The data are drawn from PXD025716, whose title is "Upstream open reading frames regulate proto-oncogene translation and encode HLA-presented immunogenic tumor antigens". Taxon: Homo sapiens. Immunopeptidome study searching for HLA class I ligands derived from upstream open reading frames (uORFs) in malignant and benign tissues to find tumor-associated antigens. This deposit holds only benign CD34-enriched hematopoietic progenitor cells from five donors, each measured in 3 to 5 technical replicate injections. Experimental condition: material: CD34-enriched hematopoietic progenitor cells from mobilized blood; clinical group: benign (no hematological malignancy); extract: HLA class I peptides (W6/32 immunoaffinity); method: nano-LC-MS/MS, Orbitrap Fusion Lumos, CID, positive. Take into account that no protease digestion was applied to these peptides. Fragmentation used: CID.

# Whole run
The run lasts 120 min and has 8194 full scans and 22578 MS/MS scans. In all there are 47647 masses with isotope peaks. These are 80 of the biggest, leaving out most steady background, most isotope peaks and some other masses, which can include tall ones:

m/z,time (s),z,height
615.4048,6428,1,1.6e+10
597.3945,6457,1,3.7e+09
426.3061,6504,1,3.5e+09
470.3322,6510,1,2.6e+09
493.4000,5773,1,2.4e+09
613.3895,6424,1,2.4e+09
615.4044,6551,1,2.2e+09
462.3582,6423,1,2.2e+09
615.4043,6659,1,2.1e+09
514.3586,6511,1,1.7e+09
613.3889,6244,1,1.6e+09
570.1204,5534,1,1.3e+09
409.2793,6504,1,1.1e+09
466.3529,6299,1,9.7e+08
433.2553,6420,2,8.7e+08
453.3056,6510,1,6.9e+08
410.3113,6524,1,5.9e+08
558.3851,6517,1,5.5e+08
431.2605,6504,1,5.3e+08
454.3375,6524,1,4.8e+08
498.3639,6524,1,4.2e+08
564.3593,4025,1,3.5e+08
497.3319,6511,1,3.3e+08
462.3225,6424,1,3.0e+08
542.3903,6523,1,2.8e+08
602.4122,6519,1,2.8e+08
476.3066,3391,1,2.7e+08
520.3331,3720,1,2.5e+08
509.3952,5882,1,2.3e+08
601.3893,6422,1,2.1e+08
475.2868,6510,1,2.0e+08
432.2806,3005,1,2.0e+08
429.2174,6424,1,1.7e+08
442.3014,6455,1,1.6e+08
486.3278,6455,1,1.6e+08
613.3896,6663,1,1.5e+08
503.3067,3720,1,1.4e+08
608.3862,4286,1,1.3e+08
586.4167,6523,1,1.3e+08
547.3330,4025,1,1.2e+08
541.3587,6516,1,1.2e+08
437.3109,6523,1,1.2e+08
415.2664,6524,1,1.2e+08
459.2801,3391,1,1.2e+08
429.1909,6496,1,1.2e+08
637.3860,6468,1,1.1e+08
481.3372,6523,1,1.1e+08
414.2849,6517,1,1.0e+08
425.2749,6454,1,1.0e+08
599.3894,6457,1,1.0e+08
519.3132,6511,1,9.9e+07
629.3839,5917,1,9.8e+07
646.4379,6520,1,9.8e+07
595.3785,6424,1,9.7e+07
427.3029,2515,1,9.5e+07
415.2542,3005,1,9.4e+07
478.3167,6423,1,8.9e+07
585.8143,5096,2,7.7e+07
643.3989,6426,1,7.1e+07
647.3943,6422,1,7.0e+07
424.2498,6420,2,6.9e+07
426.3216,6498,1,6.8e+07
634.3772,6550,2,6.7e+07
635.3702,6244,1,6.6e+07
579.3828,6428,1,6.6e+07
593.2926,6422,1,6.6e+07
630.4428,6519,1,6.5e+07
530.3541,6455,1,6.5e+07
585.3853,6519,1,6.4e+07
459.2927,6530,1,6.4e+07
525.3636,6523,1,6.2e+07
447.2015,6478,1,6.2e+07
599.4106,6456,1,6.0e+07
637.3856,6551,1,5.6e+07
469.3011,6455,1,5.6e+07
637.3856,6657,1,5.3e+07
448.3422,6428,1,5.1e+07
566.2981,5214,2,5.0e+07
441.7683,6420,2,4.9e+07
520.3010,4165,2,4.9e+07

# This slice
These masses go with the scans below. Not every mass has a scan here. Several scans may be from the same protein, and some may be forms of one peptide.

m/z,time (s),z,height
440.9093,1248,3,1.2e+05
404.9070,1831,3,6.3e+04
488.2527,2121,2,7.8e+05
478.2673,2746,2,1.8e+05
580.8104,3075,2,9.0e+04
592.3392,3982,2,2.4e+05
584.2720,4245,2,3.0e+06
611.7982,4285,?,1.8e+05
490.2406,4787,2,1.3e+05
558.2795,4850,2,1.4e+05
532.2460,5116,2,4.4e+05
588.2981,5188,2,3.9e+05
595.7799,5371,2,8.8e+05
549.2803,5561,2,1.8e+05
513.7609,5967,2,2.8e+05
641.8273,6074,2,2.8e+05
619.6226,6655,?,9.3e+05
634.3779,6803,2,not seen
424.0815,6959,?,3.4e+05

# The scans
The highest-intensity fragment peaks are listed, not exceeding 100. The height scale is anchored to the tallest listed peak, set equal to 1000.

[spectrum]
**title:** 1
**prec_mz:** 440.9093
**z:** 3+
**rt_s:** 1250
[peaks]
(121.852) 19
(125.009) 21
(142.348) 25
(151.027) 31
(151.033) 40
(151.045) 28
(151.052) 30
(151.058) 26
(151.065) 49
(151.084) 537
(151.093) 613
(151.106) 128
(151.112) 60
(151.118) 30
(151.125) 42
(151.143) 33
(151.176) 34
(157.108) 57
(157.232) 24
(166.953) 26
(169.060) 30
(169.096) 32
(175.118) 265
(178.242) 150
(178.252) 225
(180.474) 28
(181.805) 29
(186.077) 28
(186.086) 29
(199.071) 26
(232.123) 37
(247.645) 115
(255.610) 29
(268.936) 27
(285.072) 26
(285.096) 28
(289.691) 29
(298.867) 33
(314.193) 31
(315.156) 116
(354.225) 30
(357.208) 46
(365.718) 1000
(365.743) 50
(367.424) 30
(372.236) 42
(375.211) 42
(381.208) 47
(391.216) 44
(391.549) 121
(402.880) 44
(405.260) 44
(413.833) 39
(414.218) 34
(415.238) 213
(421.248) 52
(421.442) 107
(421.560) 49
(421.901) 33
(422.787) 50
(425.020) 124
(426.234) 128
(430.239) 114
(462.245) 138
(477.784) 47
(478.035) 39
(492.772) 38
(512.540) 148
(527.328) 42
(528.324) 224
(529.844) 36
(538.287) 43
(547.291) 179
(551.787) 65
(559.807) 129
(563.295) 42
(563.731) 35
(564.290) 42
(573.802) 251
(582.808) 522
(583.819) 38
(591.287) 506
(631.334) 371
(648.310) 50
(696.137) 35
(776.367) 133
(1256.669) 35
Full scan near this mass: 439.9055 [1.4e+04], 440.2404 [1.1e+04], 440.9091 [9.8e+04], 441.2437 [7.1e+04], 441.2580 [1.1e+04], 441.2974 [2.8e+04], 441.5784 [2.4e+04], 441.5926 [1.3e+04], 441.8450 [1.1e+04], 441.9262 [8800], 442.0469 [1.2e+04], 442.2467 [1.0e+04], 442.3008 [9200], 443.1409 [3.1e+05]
Fragment matches:
y6(2+): 365.718
y10(2+): 582.808
b5: 591.287
y1: 175.118
b10(2+): 573.802
y4-NH3: 528.324
y3-NH3: 415.238
y9(2+): 547.291
b4: 462.245
b7: 776.367
y7(2+): 430.239
y1-H2O: 157.108
b6: 648.310
y9-H2O(2+): 538.287
a5: 563.295
b3: 375.211
y2-NH3: 314.193
int. GQ: 186.086
Possible identities:
1. RAFSEGQITRR - 99%
Source protein: Cell division cycle-associated 7-like protein (CDCA7L, Q96GN5)

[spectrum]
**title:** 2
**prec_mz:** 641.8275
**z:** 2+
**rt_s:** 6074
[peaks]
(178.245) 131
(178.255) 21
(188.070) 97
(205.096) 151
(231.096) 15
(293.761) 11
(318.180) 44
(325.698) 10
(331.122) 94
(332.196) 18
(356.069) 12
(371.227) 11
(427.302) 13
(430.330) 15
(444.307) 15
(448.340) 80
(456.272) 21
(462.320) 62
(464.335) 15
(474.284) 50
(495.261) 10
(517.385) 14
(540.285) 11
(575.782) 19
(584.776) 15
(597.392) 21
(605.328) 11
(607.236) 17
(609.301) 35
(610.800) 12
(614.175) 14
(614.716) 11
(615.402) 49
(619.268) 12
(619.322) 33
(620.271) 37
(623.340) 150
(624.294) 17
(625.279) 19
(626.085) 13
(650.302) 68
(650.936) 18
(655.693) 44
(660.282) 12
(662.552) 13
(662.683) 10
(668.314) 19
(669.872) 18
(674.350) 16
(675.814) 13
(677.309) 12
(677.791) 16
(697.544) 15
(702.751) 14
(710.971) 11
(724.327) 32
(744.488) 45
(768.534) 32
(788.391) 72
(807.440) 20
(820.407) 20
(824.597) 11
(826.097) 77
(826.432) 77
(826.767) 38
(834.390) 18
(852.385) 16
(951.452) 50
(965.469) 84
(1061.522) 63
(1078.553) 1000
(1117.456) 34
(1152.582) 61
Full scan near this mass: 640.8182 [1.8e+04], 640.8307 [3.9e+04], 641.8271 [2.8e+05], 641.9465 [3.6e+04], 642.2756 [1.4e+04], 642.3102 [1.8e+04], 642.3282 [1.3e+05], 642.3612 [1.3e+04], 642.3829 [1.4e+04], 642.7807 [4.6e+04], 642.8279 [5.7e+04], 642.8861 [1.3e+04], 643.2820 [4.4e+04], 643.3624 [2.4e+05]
Fragment matches:
b9: 1078.553
y1: 205.096
b8: 965.469
y6: 788.391
b9-NH3: 1061.522
y7: 951.452
y2: 318.180
b5: 609.301
b6: 724.327
b3: 332.196
b7: 852.385
y5: 674.350
b4: 495.261
Possible identities:
1. AFLYNDQLIW - 99%
Source protein: Vacuolar fusion protein CCZ1 homolog (CCZ1, P86791)

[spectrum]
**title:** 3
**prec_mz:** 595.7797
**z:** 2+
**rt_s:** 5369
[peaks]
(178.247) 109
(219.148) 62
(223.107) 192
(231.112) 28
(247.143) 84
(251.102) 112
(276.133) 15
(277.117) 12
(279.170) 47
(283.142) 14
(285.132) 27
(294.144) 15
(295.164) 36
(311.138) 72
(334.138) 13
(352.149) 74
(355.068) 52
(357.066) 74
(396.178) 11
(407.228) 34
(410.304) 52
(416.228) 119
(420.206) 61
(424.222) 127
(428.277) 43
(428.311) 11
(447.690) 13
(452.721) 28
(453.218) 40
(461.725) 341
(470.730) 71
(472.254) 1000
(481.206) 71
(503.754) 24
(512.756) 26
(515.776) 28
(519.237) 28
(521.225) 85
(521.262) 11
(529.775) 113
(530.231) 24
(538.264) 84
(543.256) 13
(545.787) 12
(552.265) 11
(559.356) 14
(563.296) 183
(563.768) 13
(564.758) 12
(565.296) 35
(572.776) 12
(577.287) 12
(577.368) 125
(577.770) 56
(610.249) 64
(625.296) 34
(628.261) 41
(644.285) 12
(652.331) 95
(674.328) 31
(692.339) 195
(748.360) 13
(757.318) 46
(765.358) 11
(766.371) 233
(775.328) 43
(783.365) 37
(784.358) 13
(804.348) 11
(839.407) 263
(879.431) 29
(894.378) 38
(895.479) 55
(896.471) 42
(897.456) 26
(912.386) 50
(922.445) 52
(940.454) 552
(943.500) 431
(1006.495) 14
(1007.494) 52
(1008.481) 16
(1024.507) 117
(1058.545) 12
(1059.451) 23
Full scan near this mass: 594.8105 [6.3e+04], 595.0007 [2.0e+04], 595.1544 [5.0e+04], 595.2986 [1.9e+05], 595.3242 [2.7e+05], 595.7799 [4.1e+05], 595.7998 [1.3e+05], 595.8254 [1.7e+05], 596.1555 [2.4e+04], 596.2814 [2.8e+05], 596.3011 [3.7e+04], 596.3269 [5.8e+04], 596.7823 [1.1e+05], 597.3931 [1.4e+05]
Fragment matches:
y7: 940.454
y7-H2O(2+): 461.725
y6: 839.407
y5: 692.339
a2: 223.107
y4: 563.296
y3: 416.228
b2: 251.102
b8-H2O(2+): 521.225
b3: 352.149
b4-H2O: 481.206
y7(2+): 470.730
b5-H2O: 610.249
y6(2+): 420.206
y7-H2O: 922.445
b7: 912.386
y2: 279.170
b6-H2O: 757.318
b6: 775.328
b5: 628.261
b7-H2O: 894.378
y5-H2O: 674.328
int. FH: 285.132
b8(2+): 530.231
b8: 1059.451
b3-H2O: 334.138
y8-H2O(2+): 543.256
b7-H2O(2+): 447.690
int. FE: 277.117
y8(2+): 552.265
Possible identities:
1. SYTFEFHFL - 99%
Source protein: Nucleosome assembly protein 1-like 3 (NAP1L3, Q99457)
Likely co-fragmented peptide: FYINSGTLQF [z=2] - y2 294.144, b2 311.138, y3 407.228, b3 424.222, b4 538.264, y5 565.296, b5 625.296, y6 652.331, y7 766.371, b7 783.365, b9 1024.507

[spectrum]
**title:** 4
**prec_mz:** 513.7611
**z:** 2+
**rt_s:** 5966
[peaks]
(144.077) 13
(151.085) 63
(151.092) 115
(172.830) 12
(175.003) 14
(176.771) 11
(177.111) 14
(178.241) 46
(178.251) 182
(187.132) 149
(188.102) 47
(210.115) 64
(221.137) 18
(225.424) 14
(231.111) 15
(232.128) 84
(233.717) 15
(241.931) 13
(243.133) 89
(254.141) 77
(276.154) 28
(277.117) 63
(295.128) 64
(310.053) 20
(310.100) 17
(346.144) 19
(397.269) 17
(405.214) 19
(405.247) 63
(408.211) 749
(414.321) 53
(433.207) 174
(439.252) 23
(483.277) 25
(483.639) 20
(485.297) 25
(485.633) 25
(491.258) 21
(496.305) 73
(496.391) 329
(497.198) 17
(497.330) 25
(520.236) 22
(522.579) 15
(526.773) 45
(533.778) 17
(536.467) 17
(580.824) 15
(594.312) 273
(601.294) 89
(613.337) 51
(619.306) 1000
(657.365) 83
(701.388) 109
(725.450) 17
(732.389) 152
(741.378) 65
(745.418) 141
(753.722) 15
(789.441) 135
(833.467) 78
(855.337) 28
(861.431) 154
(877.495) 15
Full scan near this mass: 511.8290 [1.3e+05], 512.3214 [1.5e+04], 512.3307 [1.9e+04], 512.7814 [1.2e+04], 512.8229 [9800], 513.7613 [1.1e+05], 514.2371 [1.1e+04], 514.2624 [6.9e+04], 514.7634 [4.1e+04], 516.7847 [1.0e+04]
Fragment matches:
b6: 619.306
y3: 408.211
y5: 594.312
b4: 433.207
b8: 861.431
b7: 732.389
b6-H2O: 601.294
int. LE: 243.133
y6: 741.378
y2: 295.128
y2-H2O: 277.117
b5: 520.236
a4: 405.214
Possible identities:
1. GEVFSVLEF - 99%
Source protein: (E3-independent) E2 ubiquitin-conjugating enzyme (UBE2O, Q9C0C9)

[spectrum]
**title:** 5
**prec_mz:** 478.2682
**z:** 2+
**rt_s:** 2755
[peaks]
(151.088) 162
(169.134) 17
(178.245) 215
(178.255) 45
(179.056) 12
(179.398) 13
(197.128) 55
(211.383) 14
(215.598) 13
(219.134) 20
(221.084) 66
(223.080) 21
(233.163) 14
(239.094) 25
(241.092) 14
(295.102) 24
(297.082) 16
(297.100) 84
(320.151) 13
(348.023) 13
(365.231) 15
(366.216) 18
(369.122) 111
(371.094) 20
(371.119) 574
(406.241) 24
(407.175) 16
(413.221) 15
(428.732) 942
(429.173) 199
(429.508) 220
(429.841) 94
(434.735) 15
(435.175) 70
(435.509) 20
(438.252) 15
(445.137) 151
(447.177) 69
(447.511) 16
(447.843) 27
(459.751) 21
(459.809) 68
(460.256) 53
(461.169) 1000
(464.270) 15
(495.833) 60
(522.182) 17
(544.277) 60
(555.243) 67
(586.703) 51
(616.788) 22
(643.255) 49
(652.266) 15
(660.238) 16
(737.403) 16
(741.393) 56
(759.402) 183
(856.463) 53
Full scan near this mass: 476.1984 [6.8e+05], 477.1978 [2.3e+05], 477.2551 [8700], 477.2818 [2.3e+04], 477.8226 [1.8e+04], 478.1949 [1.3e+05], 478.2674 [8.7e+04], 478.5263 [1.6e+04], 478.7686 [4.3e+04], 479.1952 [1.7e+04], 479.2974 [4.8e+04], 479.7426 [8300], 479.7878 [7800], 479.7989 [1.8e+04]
Fragment matches:
y8(2+): 428.732
y7: 759.402
y5: 544.277
y7-H2O: 741.393
b2: 197.128
y8: 856.463
y2: 219.134
a2: 169.134
b7: 737.403
Possible identities:
1. VPSKPPMSL - 99%
Source protein: Ankyrin repeat domain-containing protein 40 (ANKRD40, Q6AI12)

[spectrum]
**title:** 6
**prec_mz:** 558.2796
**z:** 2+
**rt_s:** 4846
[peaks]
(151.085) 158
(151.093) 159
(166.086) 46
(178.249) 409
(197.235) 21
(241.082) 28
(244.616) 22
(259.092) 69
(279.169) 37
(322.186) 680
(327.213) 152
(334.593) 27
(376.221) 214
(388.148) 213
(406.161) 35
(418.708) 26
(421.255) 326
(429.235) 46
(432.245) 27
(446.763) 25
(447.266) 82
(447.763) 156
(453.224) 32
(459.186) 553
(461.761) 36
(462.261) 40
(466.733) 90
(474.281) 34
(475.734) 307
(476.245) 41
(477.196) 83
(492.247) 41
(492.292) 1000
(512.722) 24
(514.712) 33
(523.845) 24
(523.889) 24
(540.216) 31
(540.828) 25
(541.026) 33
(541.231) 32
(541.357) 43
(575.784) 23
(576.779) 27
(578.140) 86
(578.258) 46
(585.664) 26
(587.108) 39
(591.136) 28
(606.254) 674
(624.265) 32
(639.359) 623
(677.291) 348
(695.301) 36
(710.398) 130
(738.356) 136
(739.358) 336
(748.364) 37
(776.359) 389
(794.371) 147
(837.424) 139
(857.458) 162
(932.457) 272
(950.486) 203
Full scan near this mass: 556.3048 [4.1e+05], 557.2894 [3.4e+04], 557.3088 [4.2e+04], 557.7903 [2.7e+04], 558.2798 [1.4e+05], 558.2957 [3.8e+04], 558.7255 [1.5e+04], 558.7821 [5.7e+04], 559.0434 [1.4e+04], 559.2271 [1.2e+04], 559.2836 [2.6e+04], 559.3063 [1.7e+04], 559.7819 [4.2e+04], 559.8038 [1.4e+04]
Fragment matches:
y4: 492.292
y2: 322.186
b5-H2O: 606.254
y5: 639.359
b4-H2O: 459.186
b7-H2O: 776.359
b6-H2O: 677.291
y3: 421.255
b8(2+): 475.734
b8-H2O: 932.457
b3-H2O: 388.148
y7: 857.458
int. AVR: 327.213
b7: 794.371
y6: 710.398
b8-H2O(2+): 466.733
b4: 477.196
b2: 259.092
y7(2+): 429.235
y1: 166.086
b6: 695.301
b3: 406.161
y4-H2O: 474.281
b5: 624.265
b2-H2O: 241.082
Possible identities:
1. EEFAFAVRF - 99%
Source protein: Sesquipedalian-1 (PHETA1, Q8N4B1)

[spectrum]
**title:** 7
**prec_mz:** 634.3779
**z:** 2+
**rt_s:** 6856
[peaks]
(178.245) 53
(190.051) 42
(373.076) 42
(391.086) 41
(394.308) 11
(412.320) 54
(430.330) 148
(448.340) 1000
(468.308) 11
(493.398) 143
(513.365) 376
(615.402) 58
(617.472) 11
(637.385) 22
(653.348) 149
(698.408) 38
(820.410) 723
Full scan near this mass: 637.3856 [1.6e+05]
Fragment matches: nothing assigned
Possible identities: not identified

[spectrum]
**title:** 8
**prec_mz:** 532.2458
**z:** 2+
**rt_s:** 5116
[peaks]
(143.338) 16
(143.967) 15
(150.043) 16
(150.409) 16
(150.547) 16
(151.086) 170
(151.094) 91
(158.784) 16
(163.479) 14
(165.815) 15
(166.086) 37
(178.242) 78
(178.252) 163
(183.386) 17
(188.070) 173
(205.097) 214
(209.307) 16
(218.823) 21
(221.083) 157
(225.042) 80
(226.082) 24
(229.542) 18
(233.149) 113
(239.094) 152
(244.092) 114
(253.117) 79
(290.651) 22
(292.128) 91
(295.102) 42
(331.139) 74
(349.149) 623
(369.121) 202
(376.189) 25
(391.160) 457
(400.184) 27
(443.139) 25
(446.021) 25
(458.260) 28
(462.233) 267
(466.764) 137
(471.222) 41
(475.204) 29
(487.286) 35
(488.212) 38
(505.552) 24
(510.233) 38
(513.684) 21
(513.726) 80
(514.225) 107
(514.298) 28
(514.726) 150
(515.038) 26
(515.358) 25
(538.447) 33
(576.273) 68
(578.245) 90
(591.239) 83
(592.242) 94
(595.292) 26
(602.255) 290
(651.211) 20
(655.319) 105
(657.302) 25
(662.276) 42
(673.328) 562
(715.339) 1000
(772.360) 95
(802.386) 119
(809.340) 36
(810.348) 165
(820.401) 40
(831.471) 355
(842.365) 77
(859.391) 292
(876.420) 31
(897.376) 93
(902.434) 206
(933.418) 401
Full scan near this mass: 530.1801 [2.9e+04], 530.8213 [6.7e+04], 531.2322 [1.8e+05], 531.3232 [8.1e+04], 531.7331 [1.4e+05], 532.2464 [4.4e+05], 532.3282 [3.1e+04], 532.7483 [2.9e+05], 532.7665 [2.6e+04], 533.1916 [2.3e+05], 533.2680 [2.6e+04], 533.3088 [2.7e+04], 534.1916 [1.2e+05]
Fragment matches:
b6: 715.339
y3: 349.149
y6: 673.328
b3: 391.160
b8: 859.391
b5: 602.255
y4: 462.233
y1: 205.097
y7-H2O: 802.386
b2: 244.092
y6-H2O: 655.319
b7: 772.360
y2: 292.128
b8-NH3: 842.365
y3-H2O: 331.139
y5: 576.273
y7: 820.401
b4: 488.212
b2-H2O: 226.082
Possible identities:
1. NEFPNIGSW - 99%
Source protein: E3 ubiquitin-protein ligase UBR4 (UBR4, Q5T4S7)
Likely co-fragmented peptide: EEFGQAFSF [z=2] - y1 166.086, y2 253.117, y3 400.184, y4 471.222, b5 591.239, b6 662.276, b7 809.340

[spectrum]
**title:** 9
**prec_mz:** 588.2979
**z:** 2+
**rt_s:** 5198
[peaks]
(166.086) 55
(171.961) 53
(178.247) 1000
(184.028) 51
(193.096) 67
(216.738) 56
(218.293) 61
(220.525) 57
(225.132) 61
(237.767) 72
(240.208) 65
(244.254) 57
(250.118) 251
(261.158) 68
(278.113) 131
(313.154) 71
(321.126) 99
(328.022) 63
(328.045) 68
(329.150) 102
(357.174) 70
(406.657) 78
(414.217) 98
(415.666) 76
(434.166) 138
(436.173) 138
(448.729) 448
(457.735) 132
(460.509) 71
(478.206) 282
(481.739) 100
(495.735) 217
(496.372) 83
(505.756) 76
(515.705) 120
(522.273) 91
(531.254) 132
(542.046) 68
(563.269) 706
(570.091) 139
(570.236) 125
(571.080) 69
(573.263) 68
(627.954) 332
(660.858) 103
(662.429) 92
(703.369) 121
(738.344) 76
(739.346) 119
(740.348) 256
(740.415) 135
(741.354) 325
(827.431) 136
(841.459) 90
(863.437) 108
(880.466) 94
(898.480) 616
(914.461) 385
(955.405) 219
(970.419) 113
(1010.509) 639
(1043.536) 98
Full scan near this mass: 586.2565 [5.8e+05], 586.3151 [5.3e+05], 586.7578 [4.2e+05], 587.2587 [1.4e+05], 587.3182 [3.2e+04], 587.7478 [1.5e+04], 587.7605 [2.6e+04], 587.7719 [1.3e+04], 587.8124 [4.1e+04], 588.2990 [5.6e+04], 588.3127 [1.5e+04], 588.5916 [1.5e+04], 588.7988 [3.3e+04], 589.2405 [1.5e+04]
Fragment matches:
b8: 1010.509
y7: 898.480
a2: 250.118
y5: 740.415
b5-H2O: 531.254
b2: 278.113
b7: 863.437
y8-H2O: 1043.536
y7-H2O: 880.466
y8-H2O(2+): 522.273
y6: 841.459
b8(2+): 505.756
y2: 313.154
y1: 166.086
Possible identities:
1. NYGTIKWFF - 99%
Source protein: P2X purinoceptor 7 (P2RX7, Q99572)

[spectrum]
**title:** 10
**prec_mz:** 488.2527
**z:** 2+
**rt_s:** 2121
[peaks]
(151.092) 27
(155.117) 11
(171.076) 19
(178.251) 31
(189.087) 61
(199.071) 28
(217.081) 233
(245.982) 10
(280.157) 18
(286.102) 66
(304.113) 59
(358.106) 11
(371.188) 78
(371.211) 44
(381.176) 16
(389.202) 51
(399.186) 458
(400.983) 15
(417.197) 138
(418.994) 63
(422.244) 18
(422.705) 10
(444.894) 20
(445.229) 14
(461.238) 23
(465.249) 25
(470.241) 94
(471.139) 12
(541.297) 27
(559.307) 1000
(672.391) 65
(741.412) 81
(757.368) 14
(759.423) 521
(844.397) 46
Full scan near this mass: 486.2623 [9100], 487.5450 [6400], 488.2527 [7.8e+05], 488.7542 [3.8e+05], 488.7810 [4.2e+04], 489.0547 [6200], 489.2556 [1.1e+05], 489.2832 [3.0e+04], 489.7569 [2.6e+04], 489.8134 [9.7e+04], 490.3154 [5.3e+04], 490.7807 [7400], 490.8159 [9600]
Fragment matches:
y5: 559.307
y7: 759.423
b4-H2O: 399.186
b2: 217.081
b4: 417.197
y7-H2O: 741.412
b3-H2O: 286.102
y6: 672.391
a2: 189.087
b3: 304.113
a4: 389.202
b8: 844.397
y7-H2O(2+): 371.211
b2-H2O: 199.071
y5-H2O: 541.297
y5(2+): 280.157
b7: 757.368
y4-NH3: 445.229
b8(2+): 422.705
Possible identities:
1. SESIPKDSL - 99%
Source protein: Poly [ADP-ribose] polymerase 1 (PARP1, P09874)

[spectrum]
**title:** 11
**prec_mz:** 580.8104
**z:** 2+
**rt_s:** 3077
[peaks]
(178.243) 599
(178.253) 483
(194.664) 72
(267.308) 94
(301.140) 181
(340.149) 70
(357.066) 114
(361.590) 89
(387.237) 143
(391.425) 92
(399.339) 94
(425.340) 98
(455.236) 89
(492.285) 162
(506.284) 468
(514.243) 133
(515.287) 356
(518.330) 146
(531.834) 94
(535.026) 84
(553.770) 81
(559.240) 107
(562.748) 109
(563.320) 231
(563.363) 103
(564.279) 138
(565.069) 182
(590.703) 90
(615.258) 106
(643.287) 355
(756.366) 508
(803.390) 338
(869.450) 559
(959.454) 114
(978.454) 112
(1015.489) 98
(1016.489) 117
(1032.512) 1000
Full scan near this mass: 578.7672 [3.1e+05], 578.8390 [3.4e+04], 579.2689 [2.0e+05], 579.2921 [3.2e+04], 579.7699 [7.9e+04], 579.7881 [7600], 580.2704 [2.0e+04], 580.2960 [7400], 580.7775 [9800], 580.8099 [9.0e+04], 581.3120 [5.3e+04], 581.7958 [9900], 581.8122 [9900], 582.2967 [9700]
Fragment matches:
y8: 1032.512
y7: 869.450
y6: 756.366
b8(2+): 506.284
y5: 643.287
b4: 518.330
b3-H2O: 387.237
y4: 514.243
y8-NH3 iso1: 1016.489
y8-NH3: 1015.489
Possible identities:
1. KYIIELNHM - 99%
Source protein: Protein yippee-like 3 (YPEL3, P61236)

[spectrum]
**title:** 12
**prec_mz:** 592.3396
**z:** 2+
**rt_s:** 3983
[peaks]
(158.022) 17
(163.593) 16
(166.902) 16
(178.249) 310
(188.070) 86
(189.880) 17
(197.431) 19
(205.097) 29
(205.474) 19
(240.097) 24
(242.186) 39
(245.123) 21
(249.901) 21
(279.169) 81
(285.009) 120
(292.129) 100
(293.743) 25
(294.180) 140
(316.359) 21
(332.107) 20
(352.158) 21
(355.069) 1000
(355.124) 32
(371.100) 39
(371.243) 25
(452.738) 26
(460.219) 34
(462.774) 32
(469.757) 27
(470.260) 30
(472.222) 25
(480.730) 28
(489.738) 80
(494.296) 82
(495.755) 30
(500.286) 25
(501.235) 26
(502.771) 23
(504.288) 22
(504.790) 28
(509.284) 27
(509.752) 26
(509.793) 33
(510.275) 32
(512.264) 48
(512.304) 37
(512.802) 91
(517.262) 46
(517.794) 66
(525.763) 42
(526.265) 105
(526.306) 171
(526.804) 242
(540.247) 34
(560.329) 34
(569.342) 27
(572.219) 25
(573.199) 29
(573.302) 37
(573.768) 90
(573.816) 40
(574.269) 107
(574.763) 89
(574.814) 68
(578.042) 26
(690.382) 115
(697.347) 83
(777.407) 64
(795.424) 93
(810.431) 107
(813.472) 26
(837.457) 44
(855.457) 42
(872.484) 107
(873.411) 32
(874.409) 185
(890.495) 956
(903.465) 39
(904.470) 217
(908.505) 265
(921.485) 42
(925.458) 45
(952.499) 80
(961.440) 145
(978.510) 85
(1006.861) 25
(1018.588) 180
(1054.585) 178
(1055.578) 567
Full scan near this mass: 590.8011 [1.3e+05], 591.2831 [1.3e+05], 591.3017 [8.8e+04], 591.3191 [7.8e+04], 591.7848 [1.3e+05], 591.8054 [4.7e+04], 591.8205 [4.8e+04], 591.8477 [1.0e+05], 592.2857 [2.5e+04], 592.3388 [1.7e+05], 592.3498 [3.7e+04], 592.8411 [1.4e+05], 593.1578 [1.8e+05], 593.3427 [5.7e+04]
Fragment matches:
b8: 890.495
y9: 1055.578
y8: 908.505
b9: 1018.588
y2: 294.180
b6: 690.382
b8-H2O: 872.484
y7: 795.424
y4: 494.296
b7: 777.407
b5-H2O: 573.302
b9(2+): 509.793
b3-H2O: 371.243
Possible identities:
1. KFLSDVSLKF - 99%
Source protein: Nucleosome assembly protein 1-like 3 (NAP1L3, Q99457)

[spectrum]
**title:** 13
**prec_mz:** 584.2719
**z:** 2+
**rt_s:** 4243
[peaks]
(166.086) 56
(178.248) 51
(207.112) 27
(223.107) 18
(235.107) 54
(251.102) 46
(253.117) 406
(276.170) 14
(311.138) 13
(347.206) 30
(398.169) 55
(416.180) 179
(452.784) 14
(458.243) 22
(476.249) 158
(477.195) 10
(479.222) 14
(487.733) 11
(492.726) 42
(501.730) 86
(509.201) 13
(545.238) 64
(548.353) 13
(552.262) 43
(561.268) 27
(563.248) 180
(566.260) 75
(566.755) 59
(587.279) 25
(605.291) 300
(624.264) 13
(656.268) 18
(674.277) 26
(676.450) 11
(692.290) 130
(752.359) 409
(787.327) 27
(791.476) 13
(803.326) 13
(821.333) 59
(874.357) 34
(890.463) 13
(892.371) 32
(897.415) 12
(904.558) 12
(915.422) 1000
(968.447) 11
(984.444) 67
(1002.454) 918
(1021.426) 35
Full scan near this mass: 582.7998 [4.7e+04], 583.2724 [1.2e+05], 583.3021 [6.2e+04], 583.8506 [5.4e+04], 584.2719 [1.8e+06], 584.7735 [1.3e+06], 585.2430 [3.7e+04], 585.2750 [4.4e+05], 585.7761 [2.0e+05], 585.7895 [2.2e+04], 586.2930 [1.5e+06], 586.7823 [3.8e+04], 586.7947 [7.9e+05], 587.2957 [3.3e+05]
Fragment matches:
b7: 915.422
b8: 1002.454
b6: 752.359
y2: 253.117
b5: 605.291
y4: 563.248
y3: 416.180
b4: 476.249
y5: 692.290
b8(2+): 501.730
b8-H2O: 984.444
y4-H2O: 545.238
y6: 821.333
y1: 166.086
y3-H2O: 398.169
y2-H2O: 235.107
int. YS: 251.102
b8-H2O(2+): 492.726
y8-H2O: 1021.426
y7-H2O: 874.357
y7: 892.371
b3: 347.206
y5-H2O: 674.277
b5-H2O: 587.279
b4-H2O: 458.243
int. YS-CO: 223.107
b2: 276.170
int. FY: 311.138
y6-H2O: 803.326
b7-H2O: 897.415
int. FAEE: 477.195
Possible identities:
1. KFAEEFYSF - 99%
Source protein: Cell division cycle-associated 7-like protein (CDCA7L, Q96GN5)
Likely co-fragmented peptide: VYLDKFIRL [z=2] - y4 548.353, y5 676.450, y6 791.476, y7 904.558

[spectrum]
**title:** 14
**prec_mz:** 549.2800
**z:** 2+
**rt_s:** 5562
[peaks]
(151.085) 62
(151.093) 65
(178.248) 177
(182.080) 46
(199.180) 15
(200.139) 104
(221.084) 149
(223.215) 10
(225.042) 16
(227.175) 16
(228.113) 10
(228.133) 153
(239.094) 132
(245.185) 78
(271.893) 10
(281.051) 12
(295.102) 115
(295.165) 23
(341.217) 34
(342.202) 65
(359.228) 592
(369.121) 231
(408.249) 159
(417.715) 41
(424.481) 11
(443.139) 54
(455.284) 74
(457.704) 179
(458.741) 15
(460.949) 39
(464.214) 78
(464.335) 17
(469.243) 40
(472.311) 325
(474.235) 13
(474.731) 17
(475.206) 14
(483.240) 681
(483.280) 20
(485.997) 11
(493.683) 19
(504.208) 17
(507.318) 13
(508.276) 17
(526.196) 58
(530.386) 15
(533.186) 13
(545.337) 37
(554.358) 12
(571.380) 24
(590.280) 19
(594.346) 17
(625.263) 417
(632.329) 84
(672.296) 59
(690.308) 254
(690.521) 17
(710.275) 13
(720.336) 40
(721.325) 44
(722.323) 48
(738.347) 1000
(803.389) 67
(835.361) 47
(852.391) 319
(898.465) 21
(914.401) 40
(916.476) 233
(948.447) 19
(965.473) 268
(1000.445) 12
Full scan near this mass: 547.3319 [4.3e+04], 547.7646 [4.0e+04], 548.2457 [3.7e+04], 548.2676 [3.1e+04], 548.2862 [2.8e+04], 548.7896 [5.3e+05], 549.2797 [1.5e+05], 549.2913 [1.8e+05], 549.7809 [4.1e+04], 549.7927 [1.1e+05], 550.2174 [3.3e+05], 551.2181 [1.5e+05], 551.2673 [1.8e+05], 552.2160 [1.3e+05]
Fragment matches:
b6: 690.308
b8: 916.476
y3: 408.249
b7: 803.389
b6-H2O: 672.296
y1: 182.080
y2: 295.165
b8-H2O: 898.465
b4: 504.208
y5: 594.346
y4: 507.318
Possible identities:
1. SEWTSVLLY - 90%
Source protein: Anoctamin-10 (ANO10, Q9NW15)
Likely co-fragmented peptide: TYNM[Oxidation]VLNLL [z=2] - y2 245.185, y3 359.228, y4 472.311, b4 526.196, y5 571.380, b5 625.263, b6 738.347, b7 852.391, b8 965.473

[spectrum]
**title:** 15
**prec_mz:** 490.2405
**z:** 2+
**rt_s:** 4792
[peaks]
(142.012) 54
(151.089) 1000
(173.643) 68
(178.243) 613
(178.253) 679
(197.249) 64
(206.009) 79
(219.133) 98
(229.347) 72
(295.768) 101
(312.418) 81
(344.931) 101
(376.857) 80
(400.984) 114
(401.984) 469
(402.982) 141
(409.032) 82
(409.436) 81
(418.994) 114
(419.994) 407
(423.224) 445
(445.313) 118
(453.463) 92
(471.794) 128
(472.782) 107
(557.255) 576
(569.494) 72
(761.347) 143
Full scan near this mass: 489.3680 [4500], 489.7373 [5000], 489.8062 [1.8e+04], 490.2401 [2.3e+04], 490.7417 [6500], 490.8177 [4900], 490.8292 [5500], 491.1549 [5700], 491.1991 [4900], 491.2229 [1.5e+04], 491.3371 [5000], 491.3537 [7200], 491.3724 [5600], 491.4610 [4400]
Fragment matches:
b6: 557.255
y4: 423.224
b8: 761.347
y2: 219.133
Possible identities:
1. EEGAGLGFSL - 60%
Source protein: Pro-interleukin-16 (IL16, Q14005), if the peptide is right

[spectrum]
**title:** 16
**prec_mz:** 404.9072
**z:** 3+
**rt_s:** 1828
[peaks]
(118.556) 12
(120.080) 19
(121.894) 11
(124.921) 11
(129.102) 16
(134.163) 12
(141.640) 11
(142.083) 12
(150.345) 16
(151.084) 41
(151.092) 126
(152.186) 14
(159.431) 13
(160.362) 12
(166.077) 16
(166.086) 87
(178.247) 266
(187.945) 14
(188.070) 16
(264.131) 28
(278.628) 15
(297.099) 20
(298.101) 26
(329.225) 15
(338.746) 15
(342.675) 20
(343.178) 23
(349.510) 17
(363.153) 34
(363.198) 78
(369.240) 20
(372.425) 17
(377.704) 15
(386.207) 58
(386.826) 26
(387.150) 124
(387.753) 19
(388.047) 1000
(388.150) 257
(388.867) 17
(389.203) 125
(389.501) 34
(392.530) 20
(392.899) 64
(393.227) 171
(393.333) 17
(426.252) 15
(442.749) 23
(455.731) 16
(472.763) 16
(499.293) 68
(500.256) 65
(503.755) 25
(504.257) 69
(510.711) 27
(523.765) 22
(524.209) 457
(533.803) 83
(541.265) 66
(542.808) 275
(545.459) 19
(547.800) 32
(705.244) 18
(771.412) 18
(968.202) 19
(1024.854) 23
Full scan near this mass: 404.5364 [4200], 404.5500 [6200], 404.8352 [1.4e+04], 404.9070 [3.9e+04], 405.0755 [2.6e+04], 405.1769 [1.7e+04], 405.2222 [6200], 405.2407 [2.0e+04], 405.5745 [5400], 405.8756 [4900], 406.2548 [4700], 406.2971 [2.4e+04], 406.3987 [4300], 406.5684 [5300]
Fragment matches:
y10(2+): 542.808
y10-H2O(2+): 533.803
y3: 363.198
y9(2+): 499.293
y4: 500.256
y7(2+): 386.207
y8(2+): 442.749
y7: 771.412
Possible identities:
1. KSLLASLHTSR - 99%
Source protein: E3 ubiquitin-protein ligase UBR4 (UBR4, Q5T4S7)

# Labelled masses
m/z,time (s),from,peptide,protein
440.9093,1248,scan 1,RAFSEGQITRR,CDCA7L
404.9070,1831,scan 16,KSLLASLHTSR,UBR4
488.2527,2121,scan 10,SESIPKDSL,PARP1
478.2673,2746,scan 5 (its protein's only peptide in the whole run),VPSKPPMSL,ANKRD40 (rests on one peptide)
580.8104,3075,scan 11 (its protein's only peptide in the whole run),KYIIELNHM,YPEL3 (rests on one peptide)
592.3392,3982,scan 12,KFLSDVSLKF,NAP1L3
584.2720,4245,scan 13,KFAEEFYSF,CDCA7L
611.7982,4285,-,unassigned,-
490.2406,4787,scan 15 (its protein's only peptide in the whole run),EEGAGLGFSL (uncertain),"IL16, if the peptide is right (rests on one peptide)"
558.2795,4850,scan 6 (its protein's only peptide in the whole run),EEFAFAVRF,PHETA1 (rests on one peptide)
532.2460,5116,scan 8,NEFPNIGSW,UBR4
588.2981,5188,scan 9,NYGTIKWFF,P2RX7
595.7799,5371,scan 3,SYTFEFHFL,NAP1L3
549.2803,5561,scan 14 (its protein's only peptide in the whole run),SEWTSVLLY,ANO10 (rests on one peptide)
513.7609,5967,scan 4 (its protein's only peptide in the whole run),GEVFSVLEF,UBE2O (rests on one peptide)
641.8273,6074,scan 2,AFLYNDQLIW,CCZ1
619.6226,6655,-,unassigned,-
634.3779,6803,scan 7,unassigned,-
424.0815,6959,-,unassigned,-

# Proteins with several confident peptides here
- Scans 1 and 13: 2 peptides of Cell division cycle-associated 7-like protein (CDCA7L, Q96GN5). These scans cover residues 258-268 and 292-300 of its 454 residues.
- Scans 3 and 12: 2 peptides of Nucleosome assembly protein 1-like 3 (NAP1L3, Q99457). These scans cover residues 338-347 and 355-363 of its 506 residues.
- Scans 8 and 16: 2 peptides of E3 ubiquitin-protein ligase UBR4 (UBR4, Q5T4S7). These scans cover residues 1239-1247 and 2526-2536 of its 5183 residues.